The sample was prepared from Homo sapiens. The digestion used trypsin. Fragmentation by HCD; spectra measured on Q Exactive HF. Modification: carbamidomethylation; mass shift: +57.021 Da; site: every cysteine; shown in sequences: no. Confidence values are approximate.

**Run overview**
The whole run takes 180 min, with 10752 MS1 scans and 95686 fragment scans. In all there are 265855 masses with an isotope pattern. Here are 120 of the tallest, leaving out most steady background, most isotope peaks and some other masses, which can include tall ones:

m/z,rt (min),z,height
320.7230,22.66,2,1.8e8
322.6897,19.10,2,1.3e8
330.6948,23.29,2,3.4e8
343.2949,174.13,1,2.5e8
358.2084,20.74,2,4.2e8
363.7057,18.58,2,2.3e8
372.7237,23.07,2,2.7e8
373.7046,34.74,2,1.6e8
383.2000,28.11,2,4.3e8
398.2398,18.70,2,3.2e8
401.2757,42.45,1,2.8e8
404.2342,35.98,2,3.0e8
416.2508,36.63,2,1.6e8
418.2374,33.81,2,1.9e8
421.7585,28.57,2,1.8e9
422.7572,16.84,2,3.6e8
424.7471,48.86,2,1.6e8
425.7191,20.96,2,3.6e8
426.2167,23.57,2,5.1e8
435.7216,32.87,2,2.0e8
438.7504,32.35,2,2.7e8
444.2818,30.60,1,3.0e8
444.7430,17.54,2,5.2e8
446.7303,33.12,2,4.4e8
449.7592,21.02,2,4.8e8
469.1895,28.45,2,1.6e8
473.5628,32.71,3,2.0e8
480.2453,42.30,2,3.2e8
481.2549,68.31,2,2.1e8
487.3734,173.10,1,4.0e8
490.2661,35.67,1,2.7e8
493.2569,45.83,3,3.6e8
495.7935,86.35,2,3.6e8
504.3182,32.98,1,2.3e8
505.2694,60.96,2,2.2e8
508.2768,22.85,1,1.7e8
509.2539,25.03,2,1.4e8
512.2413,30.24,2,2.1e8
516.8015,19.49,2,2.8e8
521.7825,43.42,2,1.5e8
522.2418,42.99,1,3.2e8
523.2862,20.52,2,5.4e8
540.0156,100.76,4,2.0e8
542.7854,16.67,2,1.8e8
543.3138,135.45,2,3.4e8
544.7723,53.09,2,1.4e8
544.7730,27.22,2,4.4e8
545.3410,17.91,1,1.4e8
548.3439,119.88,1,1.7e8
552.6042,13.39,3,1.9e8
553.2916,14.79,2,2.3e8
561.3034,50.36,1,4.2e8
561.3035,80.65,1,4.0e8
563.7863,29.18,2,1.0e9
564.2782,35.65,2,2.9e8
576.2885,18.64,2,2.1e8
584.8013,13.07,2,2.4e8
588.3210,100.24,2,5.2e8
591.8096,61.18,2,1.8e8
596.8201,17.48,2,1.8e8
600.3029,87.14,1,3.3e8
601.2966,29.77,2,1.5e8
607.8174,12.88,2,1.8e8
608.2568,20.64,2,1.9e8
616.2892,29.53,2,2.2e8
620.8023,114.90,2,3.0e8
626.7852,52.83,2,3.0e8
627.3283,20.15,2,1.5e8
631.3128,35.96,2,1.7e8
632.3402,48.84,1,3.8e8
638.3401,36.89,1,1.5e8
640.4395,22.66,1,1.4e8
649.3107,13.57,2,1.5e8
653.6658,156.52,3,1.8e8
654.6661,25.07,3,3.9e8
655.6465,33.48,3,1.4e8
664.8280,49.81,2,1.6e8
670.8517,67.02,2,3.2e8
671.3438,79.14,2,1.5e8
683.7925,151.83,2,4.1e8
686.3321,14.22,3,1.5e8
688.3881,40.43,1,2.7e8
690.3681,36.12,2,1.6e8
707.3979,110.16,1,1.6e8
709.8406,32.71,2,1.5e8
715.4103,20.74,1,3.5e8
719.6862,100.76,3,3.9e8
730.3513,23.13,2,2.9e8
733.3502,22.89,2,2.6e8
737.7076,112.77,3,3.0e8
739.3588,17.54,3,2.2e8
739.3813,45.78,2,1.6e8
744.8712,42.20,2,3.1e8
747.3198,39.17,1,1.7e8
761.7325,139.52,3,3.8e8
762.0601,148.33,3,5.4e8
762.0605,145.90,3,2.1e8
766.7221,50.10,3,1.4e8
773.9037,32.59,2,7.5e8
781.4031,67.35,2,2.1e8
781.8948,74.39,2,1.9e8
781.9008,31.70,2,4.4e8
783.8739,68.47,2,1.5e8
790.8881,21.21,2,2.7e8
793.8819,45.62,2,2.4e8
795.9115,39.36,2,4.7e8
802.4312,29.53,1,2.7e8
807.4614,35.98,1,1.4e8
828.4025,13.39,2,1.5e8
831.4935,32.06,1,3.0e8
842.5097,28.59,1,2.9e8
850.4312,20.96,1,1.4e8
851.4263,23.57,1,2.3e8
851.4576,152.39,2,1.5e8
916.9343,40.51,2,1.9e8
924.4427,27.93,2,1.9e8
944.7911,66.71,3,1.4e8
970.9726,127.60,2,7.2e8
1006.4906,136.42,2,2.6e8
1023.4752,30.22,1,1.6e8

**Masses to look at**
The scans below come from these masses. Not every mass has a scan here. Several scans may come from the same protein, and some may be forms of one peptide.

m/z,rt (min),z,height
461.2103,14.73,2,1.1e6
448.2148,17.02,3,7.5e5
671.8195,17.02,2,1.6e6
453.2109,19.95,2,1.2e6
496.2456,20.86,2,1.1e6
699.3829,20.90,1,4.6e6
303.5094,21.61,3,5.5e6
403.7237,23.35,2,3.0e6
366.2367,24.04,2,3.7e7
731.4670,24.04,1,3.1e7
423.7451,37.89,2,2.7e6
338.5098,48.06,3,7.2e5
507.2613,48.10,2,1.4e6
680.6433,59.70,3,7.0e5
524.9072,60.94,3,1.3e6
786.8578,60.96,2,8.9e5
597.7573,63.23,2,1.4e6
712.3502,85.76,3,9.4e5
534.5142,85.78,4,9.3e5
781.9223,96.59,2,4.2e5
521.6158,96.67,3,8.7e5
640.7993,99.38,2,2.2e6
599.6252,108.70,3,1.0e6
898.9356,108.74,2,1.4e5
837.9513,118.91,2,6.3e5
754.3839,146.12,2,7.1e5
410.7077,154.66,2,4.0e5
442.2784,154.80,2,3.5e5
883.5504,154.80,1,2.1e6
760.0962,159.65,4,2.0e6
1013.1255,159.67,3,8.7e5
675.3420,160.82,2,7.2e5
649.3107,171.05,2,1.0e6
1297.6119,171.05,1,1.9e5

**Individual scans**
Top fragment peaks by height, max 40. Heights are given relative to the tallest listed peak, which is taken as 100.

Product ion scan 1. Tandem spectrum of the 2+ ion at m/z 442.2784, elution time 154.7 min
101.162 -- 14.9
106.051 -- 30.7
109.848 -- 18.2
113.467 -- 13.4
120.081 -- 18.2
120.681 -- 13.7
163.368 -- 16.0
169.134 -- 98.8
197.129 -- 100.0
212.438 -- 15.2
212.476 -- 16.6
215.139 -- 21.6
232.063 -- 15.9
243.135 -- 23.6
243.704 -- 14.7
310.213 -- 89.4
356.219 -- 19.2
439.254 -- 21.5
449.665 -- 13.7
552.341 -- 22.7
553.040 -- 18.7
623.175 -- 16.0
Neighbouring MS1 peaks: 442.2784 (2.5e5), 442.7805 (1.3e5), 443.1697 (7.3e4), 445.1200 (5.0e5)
Matches:
1. ELLPVLIS, probability 95%
Annotated peaks: y1 106.051, b2 243.135, b3 356.219, b5 552.341, a2 215.139

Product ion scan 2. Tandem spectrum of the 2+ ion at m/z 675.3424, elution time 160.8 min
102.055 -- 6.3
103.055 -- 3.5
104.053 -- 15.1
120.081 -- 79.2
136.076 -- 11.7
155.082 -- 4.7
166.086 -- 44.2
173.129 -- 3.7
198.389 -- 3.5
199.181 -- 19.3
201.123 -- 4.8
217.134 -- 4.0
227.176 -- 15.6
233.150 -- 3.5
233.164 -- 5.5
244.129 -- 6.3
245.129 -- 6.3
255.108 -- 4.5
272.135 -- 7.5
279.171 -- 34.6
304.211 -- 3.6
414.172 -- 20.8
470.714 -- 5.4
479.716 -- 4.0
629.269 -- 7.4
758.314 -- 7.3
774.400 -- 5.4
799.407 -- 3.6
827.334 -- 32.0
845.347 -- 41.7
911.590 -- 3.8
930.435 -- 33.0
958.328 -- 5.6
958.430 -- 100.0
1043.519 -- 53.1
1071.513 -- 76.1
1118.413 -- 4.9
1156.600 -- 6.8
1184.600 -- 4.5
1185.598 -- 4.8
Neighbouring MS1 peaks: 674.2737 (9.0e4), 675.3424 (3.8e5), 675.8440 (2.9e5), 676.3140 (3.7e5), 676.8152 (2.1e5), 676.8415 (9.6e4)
Matches:
1. DRPMEESLLLF, probability 99%
Annotated peaks: y1 166.086, y2 279.171, b2 272.135, b5 629.269, b6 758.314, b7 845.347, b8 958.430, b8(2+) 479.716, b9 1071.513, b10 1184.600, b2-NH3 255.108, b7-H2O 827.334, b7-H2O(2+) 414.172, b8-H2O(2+) 470.714, a8 930.435, a9 1043.519, a10 1156.600, int. SL-CO 173.129, int. LL-CO 199.181, int. SL 201.123, int. LL 227.176, immonium E 102.055, immonium M 104.053, immonium F 120.081, b10 isotope 1185.598

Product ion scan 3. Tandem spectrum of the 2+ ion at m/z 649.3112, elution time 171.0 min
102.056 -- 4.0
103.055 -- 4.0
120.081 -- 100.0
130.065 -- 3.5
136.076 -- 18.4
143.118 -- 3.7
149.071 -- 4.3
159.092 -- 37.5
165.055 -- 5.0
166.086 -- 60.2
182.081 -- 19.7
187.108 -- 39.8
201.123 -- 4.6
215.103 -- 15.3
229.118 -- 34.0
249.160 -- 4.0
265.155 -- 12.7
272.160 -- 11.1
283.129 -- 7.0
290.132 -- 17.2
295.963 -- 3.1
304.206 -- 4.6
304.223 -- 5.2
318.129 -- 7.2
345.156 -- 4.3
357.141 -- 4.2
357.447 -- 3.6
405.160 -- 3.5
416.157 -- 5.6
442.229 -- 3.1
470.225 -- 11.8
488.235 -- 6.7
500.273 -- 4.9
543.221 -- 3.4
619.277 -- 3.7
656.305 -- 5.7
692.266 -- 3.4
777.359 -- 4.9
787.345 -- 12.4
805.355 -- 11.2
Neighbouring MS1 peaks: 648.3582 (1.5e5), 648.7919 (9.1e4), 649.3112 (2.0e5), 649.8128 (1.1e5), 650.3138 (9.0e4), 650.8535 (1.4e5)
Matches:
1. WMSETGIIDVF, probability 99%
Annotated peaks: y1 166.086, y2 265.155, b2 318.129, b3 405.160, b6 692.266, b7 805.355, b7-H2O 787.345, a2 290.132, a7 777.359, int. DV-CO 187.108, int. ID-CO 201.123, int. DV 215.103, int. ID 229.118, int. TGI 272.160, immonium E 102.056, immonium F 120.081, immonium W 159.092

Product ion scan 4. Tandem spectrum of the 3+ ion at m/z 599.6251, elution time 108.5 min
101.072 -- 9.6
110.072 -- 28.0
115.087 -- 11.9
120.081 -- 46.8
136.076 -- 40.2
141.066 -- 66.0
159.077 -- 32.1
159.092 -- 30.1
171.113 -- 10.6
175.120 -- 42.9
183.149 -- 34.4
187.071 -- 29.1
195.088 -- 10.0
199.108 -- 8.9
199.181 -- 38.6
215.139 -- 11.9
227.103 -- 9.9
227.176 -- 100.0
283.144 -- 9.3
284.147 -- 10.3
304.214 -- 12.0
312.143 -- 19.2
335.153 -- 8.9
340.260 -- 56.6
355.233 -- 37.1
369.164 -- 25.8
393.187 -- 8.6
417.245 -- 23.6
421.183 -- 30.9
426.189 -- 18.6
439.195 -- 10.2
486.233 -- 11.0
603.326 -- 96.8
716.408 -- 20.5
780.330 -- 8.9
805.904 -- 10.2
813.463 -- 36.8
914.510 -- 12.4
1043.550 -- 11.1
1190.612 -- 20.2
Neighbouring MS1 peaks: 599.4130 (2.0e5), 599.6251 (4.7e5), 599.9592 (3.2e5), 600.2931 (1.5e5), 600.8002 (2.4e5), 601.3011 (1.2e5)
Matches:
1. ADPEGHFETPIWIER, probability 99%
Annotated peaks: y1 175.120, y3 417.245, y4 603.326, y5 716.408, y6 813.463, y7 914.510, y8 1043.550, y9 1190.612, y13(2+) 805.904, b2 187.071, a2 159.077, int. TP-CO 171.113, int. GH 195.088, int. TP 199.108, int. PE 227.103, int. PEGH 421.183, immonium H 110.072, immonium F 120.081, immonium W 159.092

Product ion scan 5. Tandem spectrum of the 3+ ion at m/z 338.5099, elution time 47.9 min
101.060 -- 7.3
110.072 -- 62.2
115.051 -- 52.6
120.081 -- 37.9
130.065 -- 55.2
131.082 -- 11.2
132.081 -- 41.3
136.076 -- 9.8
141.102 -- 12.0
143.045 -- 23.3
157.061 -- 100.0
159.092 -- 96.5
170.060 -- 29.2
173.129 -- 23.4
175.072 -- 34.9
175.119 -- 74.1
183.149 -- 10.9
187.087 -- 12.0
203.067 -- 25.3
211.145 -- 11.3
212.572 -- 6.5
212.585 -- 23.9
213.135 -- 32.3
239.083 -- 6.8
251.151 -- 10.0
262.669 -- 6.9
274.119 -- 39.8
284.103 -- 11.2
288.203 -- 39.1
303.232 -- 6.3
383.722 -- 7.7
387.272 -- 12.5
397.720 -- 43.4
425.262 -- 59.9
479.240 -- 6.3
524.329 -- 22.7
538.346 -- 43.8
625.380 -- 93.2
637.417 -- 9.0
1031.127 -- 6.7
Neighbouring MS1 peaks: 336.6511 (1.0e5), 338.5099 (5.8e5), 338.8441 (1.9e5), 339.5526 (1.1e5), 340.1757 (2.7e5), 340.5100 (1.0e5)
Matches:
1. SDWSIHLR, probability 99%
Annotated peaks: y1 175.119, y2 288.203, y3 425.262, y3(2+) 213.135, y4 538.346, y5 625.380, b2 203.067, y6-NH3(2+) 397.720, a2 175.072, int. IH 251.151, int. WS 274.119, immonium H 110.072, immonium W 159.092

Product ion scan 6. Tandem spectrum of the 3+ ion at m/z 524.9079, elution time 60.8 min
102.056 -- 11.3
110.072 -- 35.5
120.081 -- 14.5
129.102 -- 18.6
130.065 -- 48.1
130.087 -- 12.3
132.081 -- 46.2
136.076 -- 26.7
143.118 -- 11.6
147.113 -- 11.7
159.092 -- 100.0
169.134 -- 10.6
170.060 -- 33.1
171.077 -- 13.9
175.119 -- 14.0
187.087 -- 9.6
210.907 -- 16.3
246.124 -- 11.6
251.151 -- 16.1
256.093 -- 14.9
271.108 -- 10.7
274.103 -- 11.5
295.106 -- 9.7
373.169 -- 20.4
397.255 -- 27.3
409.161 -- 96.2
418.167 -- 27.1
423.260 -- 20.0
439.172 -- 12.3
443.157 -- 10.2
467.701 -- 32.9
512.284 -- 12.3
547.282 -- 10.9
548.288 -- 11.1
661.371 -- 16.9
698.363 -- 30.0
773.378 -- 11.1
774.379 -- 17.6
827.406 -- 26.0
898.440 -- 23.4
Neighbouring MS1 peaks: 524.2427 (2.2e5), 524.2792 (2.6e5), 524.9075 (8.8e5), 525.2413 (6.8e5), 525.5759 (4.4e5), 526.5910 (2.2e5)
Matches:
1. WTGDNTAEWDHLK, probability 99%
Annotated peaks: y1 147.113, y3 397.255, y4 512.284, y5 698.363, y6 827.406, y7 898.440, y1-H2O 129.102, y1-NH3 130.087, int. TGD-H2O 256.093, int. TGD 274.103, int. WDH 439.172, immonium E 102.056, immonium H 110.072, immonium W 159.092

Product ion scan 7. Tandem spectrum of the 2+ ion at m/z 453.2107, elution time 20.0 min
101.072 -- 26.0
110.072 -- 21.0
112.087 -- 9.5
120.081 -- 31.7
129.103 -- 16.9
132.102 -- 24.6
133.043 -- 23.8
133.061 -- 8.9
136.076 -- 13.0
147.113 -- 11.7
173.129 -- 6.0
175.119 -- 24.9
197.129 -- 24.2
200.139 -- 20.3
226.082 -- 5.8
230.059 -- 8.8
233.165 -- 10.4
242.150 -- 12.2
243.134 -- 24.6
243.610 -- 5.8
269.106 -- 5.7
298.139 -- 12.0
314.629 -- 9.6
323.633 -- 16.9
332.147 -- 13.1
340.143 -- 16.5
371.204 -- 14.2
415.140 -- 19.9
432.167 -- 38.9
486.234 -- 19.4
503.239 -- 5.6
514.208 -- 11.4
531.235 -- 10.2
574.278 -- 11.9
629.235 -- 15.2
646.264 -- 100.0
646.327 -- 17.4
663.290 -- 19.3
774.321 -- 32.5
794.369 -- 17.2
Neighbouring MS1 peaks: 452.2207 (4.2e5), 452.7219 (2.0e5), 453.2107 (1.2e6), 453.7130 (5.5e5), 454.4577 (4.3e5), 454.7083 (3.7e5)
Matches:
1. CDRVDQL, probability 95%
Annotated peaks: y1 132.102, b3 432.167, b4 531.235, b5 646.264, b5(2+) 323.633, b6 774.321, y2-H2O 242.150, y2-NH3 243.134, b3-NH3 415.140, b4-NH3 514.208, b5-NH3 629.235, b5-H2O(2+) 314.629, a1 133.043, a4 503.239, int. DRV 371.204, int. DRVD 486.234, immonium Q 101.072, immonium R-NH3 112.087

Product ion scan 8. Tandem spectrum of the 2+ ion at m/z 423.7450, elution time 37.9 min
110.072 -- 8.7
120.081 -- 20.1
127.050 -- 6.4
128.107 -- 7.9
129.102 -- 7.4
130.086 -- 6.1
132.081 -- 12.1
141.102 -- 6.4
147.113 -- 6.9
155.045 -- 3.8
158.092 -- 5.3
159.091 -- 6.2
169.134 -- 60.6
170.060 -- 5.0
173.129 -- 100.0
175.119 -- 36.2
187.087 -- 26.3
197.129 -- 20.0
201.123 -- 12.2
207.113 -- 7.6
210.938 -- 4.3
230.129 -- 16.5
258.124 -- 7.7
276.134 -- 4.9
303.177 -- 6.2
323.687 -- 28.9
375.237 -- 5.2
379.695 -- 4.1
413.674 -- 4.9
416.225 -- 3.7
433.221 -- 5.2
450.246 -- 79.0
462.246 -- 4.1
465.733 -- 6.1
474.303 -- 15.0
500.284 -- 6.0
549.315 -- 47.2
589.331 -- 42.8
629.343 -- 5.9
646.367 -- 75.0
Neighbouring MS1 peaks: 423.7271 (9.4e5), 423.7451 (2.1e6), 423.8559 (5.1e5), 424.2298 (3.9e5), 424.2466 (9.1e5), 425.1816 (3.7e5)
Matches:
1. SIPVFQR, probability 99%
Annotated peaks: y1 175.119, y2 303.177, y3 450.246, y4 549.315, y5 646.367, y5(2+) 323.687, b2 201.123, y1-NH3 158.092, y3-NH3 433.221, y5-NH3 629.343, a2 173.129, int. PV-CO 169.134, int. PV 197.129, int. FQ 276.134, immonium F 120.081

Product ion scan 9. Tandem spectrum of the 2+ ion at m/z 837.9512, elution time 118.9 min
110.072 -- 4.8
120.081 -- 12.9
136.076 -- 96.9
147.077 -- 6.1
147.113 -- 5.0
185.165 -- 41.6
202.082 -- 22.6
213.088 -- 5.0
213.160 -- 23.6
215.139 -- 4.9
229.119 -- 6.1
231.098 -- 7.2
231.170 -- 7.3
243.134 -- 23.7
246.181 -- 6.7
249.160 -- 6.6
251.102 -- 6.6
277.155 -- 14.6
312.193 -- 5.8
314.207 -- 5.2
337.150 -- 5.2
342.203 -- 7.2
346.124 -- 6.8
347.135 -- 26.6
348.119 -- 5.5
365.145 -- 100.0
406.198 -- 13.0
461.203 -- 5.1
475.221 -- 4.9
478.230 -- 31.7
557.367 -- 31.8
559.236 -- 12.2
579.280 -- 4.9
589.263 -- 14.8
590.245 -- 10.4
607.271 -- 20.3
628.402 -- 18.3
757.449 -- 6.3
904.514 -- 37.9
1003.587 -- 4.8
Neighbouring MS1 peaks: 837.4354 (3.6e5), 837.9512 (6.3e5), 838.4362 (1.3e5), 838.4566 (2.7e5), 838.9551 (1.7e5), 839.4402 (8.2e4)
Matches:
1. LVTEDNVFEAPTIVK, probability 99%
Annotated peaks: y1 147.113, y2 246.181, y5 557.367, y6 628.402, y7 757.449, y8 904.514, y9 1003.587, b2 213.160, b3 314.207, a2 185.165, int. PTI 312.193, int. TED 346.124, immonium F 120.081

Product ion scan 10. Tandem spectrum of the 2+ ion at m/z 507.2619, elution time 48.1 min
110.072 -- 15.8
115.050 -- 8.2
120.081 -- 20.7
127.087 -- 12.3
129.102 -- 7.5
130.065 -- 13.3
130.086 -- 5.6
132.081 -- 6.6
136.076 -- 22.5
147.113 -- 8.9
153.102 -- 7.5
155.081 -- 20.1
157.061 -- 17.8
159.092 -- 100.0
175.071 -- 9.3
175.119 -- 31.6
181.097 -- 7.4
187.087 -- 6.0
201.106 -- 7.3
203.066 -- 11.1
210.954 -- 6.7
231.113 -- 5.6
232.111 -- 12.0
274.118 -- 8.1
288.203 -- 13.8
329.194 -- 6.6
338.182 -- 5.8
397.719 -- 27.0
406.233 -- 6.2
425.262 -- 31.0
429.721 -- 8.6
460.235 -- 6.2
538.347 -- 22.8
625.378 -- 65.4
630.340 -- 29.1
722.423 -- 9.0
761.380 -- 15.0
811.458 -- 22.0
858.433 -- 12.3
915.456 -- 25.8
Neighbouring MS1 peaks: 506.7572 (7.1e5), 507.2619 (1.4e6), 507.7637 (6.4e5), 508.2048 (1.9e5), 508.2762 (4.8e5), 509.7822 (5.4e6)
The same neutral mass as scan 5, in a different charge state and at about the same time. Shared peaks include scan 5's b2, y1, y2, y3, y4 and y5.
Matches:
1. SDWSIHLR, probability 99%
Annotated peaks: y1 175.119, y2 288.203, y3 425.262, y4 538.347, y5 625.378, y6 811.458, y6(2+) 406.233, b2 203.066, y6-NH3(2+) 397.719, a2 175.071, int. WS 274.118, int. SIH 338.182, immonium H 110.072, immonium W 159.092

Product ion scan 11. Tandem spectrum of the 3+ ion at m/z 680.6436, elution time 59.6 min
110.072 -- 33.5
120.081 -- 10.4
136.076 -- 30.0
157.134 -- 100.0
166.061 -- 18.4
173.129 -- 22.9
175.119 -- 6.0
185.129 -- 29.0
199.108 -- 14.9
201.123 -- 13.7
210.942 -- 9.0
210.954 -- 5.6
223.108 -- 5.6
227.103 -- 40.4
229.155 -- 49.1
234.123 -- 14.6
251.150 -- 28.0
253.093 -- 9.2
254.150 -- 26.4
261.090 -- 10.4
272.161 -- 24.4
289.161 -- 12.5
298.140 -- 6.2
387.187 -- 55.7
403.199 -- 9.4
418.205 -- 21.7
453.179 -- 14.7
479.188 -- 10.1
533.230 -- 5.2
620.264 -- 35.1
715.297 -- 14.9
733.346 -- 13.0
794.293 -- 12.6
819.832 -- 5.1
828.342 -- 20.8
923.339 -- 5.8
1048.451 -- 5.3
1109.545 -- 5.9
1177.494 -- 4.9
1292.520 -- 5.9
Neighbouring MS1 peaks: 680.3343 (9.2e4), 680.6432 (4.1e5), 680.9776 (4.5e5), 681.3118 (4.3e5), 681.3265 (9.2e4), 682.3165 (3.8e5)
Matches:
1. AISIPEHDEADEISDENR, probability 99%
Annotated peaks: y1 175.119, y2 289.161, y3 418.205, y4 533.230, y5 620.264, y6 733.346, y9 1048.451, y10 1177.494, y11 1292.520, y12(2+) 715.297, y14(2+) 828.342, b2 185.129, b3 272.161, y14-NH3(2+) 819.832, b3-H2O 254.150, a2 157.134, int. IS-CO 173.129, int. PE-CO 199.108, int. IS 201.123, int. PE 227.103, int. HD 253.093, int. PEHD 479.188, immonium H 110.072

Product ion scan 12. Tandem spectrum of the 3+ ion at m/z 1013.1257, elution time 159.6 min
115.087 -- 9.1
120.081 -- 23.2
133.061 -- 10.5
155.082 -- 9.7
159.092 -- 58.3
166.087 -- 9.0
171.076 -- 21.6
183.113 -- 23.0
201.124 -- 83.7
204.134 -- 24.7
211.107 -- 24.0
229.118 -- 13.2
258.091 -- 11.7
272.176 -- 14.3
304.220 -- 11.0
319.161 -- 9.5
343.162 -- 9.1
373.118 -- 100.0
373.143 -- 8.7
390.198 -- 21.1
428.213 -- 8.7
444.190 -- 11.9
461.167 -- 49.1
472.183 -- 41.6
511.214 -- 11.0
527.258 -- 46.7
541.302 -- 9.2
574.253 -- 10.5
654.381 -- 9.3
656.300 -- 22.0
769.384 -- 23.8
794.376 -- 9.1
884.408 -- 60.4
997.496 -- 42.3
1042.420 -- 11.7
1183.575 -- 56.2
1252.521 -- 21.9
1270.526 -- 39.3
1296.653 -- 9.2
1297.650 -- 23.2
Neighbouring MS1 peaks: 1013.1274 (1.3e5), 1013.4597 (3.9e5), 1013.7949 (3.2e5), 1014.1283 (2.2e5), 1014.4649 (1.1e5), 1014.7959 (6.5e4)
Matches:
1. EVDQGFDDHNLPCDVIWLDIEHADGK, probability 90%
Annotated peaks: y2 204.134, y3 319.161, y4 390.198, y5 527.258, y6 656.300, y7 769.384, y8 884.408, y9 997.496, y10 1183.575, y11 1296.653, b2 229.118, b11 1270.526, b2-H2O 211.107, b5-H2O 511.214, b11-H2O 1252.521, a2 201.124, int. PC 258.091, int. VDQ 343.162, int. PCD 373.118, int. PCDV 472.183, immonium F 120.081, immonium W 159.092

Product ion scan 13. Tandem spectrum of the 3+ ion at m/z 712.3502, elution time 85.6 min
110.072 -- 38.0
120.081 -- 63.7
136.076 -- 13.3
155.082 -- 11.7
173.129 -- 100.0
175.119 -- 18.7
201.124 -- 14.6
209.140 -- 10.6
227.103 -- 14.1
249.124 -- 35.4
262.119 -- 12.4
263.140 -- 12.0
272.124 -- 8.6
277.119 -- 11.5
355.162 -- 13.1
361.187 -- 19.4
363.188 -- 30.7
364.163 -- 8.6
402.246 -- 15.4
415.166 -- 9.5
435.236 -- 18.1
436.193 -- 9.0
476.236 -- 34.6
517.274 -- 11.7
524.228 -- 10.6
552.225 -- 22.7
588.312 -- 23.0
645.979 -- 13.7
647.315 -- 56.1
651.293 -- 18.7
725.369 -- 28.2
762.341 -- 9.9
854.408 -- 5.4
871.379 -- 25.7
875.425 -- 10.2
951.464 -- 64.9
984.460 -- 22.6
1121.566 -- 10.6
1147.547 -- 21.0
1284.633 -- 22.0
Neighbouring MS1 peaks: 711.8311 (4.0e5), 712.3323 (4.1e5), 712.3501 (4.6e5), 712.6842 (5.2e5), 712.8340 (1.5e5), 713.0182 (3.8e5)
Matches:
1. SLPGMEHVYGIPEHADNLR, probability 99%
Annotated peaks: y1 175.119, y3 402.246, y4 517.274, y5 588.312, y6 725.369, y6(2+) 363.188, y7 854.408, y8 951.464, y8(2+) 476.236, y10 1121.566, y11 1284.633, b2 201.124, a2 173.129, int. PG 155.082, int. PE 227.103, int. VY 263.140, int. PEH 364.163, int. PGME 415.166, int. PGMEH 552.225, int. PGMEHV 651.293, immonium H 110.072, immonium Y 136.076

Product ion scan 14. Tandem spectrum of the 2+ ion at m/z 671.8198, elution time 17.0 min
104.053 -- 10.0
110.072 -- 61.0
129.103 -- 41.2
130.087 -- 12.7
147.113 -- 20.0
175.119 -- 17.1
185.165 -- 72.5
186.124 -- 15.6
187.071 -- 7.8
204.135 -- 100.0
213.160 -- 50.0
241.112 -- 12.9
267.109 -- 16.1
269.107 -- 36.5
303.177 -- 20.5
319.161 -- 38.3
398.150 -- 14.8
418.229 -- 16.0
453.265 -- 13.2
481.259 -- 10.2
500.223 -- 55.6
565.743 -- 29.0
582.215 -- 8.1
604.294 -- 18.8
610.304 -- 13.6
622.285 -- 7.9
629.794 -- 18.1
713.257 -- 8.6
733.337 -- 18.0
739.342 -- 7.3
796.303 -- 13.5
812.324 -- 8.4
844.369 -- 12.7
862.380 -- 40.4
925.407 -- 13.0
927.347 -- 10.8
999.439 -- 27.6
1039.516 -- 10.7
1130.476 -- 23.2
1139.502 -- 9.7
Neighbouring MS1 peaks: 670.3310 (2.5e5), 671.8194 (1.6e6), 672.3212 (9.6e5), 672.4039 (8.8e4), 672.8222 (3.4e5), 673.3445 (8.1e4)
Matches:
1. VIMHEEGEVDGK, probability 99%
Annotated peaks: y1 147.113, y2 204.135, y3 319.161, y4 418.229, y6 604.294, y7 733.337, y8 862.380, y9 999.439, y9(2+) 500.223, y10 1130.476, y10(2+) 565.743, y11(2+) 622.285, b2 213.160, b4 481.259, b5 610.304, b6 739.342, b8 925.407, b10 1139.502, y1-H2O 129.103, y1-NH3 130.087, y2-H2O 186.124, y8-H2O 844.369, a2 185.165, a4 453.265, int. EG 187.071, int. MH-CO 241.112, int. HE 267.109, int. MH 269.107, int. MHE 398.150, immonium M 104.053, immonium H 110.072

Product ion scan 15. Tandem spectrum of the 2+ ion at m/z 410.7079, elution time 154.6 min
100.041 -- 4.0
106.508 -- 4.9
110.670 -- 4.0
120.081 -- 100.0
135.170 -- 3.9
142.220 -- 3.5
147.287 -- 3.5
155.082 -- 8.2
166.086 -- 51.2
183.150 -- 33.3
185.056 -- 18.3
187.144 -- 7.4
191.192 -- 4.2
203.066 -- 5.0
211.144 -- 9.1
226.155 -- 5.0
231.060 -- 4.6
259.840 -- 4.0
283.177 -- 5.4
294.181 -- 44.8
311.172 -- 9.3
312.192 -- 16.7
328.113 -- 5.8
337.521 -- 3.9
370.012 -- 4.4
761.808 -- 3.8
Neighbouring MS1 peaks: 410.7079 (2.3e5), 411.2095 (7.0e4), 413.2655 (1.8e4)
Matches:
1. DDPITLF, probability 80%
Annotated peaks: y1 166.086, b2 231.060, b3 328.113, a2 203.066, int. PI-CO 183.150, int. PI 211.144, int. PIT-H2O 294.181, int. PIT 312.192, immonium F 120.081

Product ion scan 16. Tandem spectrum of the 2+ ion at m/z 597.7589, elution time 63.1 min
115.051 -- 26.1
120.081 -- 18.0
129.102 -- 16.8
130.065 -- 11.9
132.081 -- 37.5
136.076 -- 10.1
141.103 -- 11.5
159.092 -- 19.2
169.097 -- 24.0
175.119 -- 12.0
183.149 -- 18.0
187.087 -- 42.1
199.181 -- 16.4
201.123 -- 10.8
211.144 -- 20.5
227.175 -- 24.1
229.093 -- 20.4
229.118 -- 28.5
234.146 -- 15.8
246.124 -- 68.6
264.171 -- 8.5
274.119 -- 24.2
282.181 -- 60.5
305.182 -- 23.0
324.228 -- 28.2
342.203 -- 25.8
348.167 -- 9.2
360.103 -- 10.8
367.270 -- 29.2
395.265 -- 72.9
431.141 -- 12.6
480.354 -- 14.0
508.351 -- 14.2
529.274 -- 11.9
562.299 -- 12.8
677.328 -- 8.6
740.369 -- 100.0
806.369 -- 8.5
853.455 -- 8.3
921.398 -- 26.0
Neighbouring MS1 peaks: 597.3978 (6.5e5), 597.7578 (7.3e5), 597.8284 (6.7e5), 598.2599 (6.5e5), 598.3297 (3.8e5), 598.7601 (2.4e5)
Matches:
1. SWDEDAWASK, probability 99%
Annotated peaks: y2 234.146, y3 305.182, y5 562.299, y6 677.328, y7 806.369, y8 921.398, b2 274.119, y1-H2O 129.102, a2 246.124, int. DED 360.103, int. DEDA 431.141, immonium W 159.092

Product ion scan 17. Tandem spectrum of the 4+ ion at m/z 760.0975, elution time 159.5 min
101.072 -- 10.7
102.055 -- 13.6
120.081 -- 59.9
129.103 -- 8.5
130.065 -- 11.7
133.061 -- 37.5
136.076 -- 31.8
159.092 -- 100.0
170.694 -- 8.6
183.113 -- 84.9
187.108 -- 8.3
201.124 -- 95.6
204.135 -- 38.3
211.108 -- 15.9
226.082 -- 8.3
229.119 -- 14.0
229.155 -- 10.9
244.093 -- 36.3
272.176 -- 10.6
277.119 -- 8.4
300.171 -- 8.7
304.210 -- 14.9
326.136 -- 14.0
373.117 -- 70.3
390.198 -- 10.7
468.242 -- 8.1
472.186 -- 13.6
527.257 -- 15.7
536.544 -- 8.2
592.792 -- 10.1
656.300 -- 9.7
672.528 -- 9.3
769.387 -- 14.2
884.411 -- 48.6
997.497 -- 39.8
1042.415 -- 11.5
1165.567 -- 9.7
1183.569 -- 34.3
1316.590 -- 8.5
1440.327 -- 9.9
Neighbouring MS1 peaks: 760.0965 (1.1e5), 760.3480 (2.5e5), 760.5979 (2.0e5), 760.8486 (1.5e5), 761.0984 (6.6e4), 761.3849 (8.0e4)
The same neutral mass as scan 12, in a different charge state and at about the same time. Recurring here: scan 12's y2, y4, y5, y6, y7, y8, y9 and y10.
Matches:
1. EVDQGFDDHNLPCDVIWLDIEHADGK, probability 90%
Annotated peaks: y2 204.135, y4 390.198, y5 527.257, y6 656.300, y7 769.387, y8 884.411, y9 997.497, y10 1183.569, b2 229.119, y1-H2O 129.103, y2-NH3 187.108, y10-H2O 1165.567, b2-H2O 211.108, b3-H2O 326.136, a1 102.055, a2 201.124, int. DQ 244.093, int. IW-CO 272.176, int. IW 300.171, int. PCD 373.117, int. PCDV 472.186, immonium Q 101.072, immonium F 120.081, immonium W 159.092

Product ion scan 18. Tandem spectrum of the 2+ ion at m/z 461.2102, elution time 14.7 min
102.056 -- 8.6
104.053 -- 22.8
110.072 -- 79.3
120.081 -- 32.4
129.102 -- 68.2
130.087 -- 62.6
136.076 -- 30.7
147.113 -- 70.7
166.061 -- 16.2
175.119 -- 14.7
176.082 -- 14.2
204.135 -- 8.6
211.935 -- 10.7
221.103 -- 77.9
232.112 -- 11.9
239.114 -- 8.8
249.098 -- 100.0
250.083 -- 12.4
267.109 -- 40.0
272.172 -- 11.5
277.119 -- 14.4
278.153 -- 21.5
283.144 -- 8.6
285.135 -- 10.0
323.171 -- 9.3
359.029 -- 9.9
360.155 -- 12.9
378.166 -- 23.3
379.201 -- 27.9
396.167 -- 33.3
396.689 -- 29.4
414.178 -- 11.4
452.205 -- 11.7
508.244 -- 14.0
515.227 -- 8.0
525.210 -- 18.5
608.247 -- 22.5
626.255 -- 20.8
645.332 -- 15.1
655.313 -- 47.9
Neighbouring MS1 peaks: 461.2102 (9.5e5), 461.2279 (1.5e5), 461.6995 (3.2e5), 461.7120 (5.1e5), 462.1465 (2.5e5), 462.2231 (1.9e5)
Matches:
1. EHFETMK, probability 99%
Annotated peaks: y1 147.113, y2 278.153, y3 379.201, y4 508.244, y5 655.313, y6(2+) 396.689, b2 267.109, b3 414.178, y1-H2O 129.102, y1-NH3 130.087, b2-H2O 249.098, b3-H2O 396.167, b4-H2O 525.210, b5-H2O 626.255, a1 102.056, a2 239.114, parent-H2O(2+) 452.205, int. FE 277.119, int. HF 285.135, int. FET-H2O 360.155, int. FET 378.166, int. HFET 515.227, immonium M 104.053, immonium H 110.072, immonium F 120.081

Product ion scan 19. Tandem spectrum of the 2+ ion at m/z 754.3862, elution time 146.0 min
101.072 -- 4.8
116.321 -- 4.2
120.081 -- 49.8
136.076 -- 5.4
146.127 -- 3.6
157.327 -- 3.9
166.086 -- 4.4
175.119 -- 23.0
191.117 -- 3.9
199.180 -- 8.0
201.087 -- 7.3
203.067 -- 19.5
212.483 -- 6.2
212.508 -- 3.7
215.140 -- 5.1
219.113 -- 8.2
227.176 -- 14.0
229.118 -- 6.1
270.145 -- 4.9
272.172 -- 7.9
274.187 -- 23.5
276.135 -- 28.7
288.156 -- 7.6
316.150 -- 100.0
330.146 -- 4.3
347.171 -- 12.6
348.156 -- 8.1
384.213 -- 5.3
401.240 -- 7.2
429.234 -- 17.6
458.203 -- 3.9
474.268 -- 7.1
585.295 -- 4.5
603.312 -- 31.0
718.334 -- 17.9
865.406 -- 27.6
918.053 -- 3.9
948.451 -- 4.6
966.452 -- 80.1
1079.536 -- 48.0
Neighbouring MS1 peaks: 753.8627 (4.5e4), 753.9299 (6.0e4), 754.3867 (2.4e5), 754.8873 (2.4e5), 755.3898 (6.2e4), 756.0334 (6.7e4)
Matches:
1. SDLLLTFDEAEVR, probability 99%
Annotated peaks: y1 175.119, y2 274.187, y4 474.268, y5 603.312, y6 718.334, y7 865.406, y8 966.452, y9 1079.536, b2 203.067, b3 316.150, b4 429.234, y5-H2O 585.295, y8-H2O 948.451, a3 288.156, a4 401.240, int. LL-CO 199.180, int. EA 201.087, int. LT 215.140, int. LL 227.176, int. DL 229.118, immonium F 120.081

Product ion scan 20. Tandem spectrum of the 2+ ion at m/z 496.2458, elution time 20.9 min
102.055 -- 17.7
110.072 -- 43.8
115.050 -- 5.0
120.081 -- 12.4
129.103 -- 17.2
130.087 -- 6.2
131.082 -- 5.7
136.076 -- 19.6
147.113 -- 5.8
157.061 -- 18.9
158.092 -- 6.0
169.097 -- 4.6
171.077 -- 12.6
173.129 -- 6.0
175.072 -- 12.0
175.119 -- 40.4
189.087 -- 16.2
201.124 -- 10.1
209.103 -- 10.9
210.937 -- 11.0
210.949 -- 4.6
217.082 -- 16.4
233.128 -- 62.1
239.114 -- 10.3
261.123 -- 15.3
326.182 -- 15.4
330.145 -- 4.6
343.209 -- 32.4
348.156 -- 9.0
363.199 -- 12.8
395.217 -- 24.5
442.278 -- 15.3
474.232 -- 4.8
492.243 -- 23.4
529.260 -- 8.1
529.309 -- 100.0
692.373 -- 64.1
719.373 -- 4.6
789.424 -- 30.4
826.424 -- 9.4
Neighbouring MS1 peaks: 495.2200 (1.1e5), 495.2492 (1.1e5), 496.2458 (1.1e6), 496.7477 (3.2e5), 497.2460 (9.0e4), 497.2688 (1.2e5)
Matches:
1. SDPYSVPAR, probability 99%
Annotated peaks: y1 175.119, y3 343.209, y4 442.278, y5 529.309, y6 692.373, y7 789.424, y7(2+) 395.217, y1-NH3 158.092, y3-NH3 326.182, a2 175.072, int. PA 169.097, int. PY-CO 233.128, int. PY 261.123, int. PYS-H2O 330.145, int. PYS 348.156, immonium Y 136.076

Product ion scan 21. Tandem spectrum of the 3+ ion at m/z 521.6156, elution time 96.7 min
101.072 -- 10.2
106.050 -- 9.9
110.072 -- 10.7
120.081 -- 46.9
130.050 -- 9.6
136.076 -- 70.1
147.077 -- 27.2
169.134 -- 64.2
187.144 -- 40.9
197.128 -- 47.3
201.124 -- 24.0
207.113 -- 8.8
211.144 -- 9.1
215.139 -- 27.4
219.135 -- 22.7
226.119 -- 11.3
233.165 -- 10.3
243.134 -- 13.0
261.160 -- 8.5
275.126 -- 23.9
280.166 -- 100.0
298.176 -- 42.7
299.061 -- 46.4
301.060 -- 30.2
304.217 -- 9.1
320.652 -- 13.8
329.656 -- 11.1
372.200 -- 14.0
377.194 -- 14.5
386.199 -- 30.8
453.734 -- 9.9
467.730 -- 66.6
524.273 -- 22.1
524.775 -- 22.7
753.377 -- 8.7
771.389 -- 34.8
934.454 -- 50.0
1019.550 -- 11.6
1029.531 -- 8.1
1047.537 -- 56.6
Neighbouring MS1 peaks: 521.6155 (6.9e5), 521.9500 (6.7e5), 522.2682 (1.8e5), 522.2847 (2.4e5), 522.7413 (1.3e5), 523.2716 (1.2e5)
Matches:
1. HHGPQTLYLPVTLS, probability 99%
Annotated peaks: y1 106.050, y2 219.135, b2 275.126, b6(2+) 329.656, b7 771.389, b7(2+) 386.199, b8 934.454, b8(2+) 467.730, b9 1047.537, b9(2+) 524.273, y2-H2O 201.124, b6-H2O(2+) 320.652, b7-H2O 753.377, b7-H2O(2+) 377.194, b9-H2O 1029.531, a9 1019.550, int. PV-CO 169.134, int. TL-CO 187.144, int. PV 197.128, int. LP 211.144, int. TL 215.139, int. PQ 226.119, int. PVT-H2O 280.166, int. PVT 298.176, immonium Q 101.072, immonium H 110.072, immonium Y 136.076, b9(2+) isotope 524.775

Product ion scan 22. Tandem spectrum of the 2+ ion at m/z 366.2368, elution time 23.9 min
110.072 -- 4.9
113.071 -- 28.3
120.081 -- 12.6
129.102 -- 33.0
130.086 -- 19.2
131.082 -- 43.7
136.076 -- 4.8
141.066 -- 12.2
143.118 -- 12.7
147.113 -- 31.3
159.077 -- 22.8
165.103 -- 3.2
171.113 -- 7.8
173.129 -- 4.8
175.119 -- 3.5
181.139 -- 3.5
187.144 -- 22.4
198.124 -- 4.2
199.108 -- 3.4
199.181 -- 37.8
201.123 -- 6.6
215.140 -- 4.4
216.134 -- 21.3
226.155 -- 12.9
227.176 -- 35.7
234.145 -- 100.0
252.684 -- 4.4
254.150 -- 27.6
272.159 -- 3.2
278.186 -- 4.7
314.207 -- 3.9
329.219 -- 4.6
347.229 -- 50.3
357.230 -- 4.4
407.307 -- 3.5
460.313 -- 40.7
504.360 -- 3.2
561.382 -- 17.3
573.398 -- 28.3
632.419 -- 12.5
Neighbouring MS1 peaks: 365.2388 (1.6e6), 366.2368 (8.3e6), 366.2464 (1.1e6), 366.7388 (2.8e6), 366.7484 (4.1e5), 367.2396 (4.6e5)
Matches:
1. ASILLSK, probability 85%
2. ASLLLSK, probability 10%
Leucine and isoleucine cannot be told apart here.
Annotated peaks, taking the likeliest candidate: y1 147.113, y2 234.145, y3 347.229, y4 460.313, y5 573.398, b2 159.077, b3 272.159, y1-H2O 129.102, y1-NH3 130.086, y2-H2O 216.134, y3-H2O 329.219, b2-H2O 141.066, b3-H2O 254.150, a2 131.082, parent-H2O(2+) 357.230, int. SI-CO 173.129, int. IL-CO 199.181, int. SI 201.123, int. IL 227.176, int. SIL 314.207

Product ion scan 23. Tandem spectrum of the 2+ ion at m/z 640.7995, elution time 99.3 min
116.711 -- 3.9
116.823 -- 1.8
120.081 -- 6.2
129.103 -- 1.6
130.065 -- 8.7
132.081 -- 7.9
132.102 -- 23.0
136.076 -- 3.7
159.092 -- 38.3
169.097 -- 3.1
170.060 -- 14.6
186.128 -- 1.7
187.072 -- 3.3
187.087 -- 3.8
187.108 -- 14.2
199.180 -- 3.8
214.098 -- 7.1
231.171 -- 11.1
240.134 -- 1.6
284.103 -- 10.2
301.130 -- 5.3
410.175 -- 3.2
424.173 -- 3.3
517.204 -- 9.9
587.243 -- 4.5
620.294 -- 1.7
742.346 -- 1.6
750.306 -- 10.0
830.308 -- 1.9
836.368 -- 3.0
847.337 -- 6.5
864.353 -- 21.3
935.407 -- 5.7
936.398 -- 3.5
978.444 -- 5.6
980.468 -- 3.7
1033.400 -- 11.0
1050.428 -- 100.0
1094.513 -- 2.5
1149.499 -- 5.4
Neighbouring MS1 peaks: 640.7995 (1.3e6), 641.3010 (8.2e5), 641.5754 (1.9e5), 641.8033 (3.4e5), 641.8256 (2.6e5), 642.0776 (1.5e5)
Matches:
1. WNYRDEADVL, probability 99%
Annotated peaks: y1 132.102, y2 231.171, y8 980.468, y9 1094.513, b2 301.130, b4 620.294, b7 935.407, b8 1050.428, b9 1149.499, b2-NH3 284.103, b6-NH3 847.337, b6-NH3(2+) 424.173, b8-NH3 1033.400, b8-NH3(2+) 517.204, int. AD 187.072, immonium Y 136.076, immonium W 159.092

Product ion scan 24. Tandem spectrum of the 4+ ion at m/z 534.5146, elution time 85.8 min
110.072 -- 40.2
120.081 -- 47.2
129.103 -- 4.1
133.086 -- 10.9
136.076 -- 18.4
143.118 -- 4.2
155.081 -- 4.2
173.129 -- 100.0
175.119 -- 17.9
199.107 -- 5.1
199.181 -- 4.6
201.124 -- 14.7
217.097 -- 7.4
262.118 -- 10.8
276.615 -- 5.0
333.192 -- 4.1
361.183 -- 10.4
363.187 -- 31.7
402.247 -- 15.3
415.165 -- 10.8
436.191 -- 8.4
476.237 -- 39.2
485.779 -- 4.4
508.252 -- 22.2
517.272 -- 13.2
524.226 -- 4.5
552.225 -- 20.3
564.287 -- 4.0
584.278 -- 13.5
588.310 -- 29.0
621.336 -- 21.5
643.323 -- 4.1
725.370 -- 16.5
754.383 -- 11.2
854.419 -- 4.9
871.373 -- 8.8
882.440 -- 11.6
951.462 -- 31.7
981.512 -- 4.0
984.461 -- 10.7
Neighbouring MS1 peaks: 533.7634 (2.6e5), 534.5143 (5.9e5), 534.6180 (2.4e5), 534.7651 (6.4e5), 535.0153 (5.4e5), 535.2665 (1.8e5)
The same neutral mass as scan 13, in a different charge state and at about the same time. The peaks in common include that scan's y3, y4, y5, y6, y6(2+), y7, y8 and y8(2+).
Matches:
1. SLPGMEHVYGIPEHADNLR, probability 90%
Annotated peaks: y1 175.119, y3 402.247, y4 517.272, y5 588.310, y6 725.370, y6(2+) 363.187, y7 854.419, y8 951.462, y8(2+) 476.237, b2 201.124, a2 173.129, int. PG 155.081, int. PGME 415.165, int. PGMEH 552.225, immonium H 110.072, immonium Y 136.076

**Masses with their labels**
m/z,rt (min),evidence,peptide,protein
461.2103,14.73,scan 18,EHFETMK,VCL
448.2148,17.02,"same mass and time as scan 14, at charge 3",VIMHEEGEVDGK,VCL
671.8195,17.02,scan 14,VIMHEEGEVDGK,VCL
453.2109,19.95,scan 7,CDRVDQL,VCL
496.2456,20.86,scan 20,SDPYSVPAR,VCL
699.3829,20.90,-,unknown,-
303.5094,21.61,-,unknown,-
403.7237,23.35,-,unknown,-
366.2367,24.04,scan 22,ASILLSK,UNC45A (or a close relative)
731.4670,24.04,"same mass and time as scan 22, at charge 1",ASILLSK,UNC45A (or a close relative)
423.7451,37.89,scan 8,SIPVFQR,GANAB
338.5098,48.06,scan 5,SDWSIHLR,GANAB
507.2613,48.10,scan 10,SDWSIHLR,GANAB
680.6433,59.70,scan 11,AISIPEHDEADEISDENR,ALCAM
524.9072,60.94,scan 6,WTGDNTAEWDHLK,GANAB
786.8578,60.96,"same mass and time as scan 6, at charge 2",WTGDNTAEWDHLK,GANAB
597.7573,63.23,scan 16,SWDEDAWASK,VCL
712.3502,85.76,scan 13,SLPGMEHVYGIPEHADNLR,GANAB
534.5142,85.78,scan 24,SLPGMEHVYGIPEHADNLR,GANAB
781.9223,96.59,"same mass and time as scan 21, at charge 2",HHGPQTLYLPVTLS,GANAB
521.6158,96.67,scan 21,HHGPQTLYLPVTLS,GANAB
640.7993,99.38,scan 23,WNYRDEADVL,GANAB
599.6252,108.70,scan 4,ADPEGHFETPIWIER,GANAB
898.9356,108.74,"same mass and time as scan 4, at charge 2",ADPEGHFETPIWIER,GANAB
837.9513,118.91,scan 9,LVTEDNVFEAPTIVK,ALCAM
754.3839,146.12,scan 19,SDLLLTFDEAEVR,VCL
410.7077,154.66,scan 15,DDPITLF (uncertain),"GANAB, if the peptide is right"
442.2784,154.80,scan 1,ELLPVLIS,VCL
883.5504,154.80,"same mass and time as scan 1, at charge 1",ELLPVLIS,VCL
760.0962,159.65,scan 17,EVDQGFDDHNLPCDVIWLDIEHADGK,GANAB
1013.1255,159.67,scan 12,EVDQGFDDHNLPCDVIWLDIEHADGK,GANAB
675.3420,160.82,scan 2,DRPMEESLLLF,QARS1
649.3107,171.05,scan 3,WMSETGIIDVF,GANAB
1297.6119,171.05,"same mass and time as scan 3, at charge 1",WMSETGIIDVF,GANAB

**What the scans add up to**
- Scans 1, 7, 14, 16, 18, 19 and 20: 7 peptides of Vinculin (VCL, P18206). These scans cover residues 24-35, 97-105, 120-132, 200-207, 252-261, 545-551 and 693-699 of its 1134 residues.
- Scans 3, 4, 5, 6, 8, 10, 12, 13, 17, 21, 23 and 24: 9 peptides of Neutral alpha-glucosidase AB (GANAB, Q14697). These scans cover residues 249-267, 355-365, 401-436, 615-627, 785-805, 877-891 and 937-944 of its 944 residues. Scan 15 may belong here too.
- Scans 9 and 11: 2 peptides of CD166 antigen (ALCAM, Q13740). These scans cover residues 115-129 and 502-519 of its 583 residues.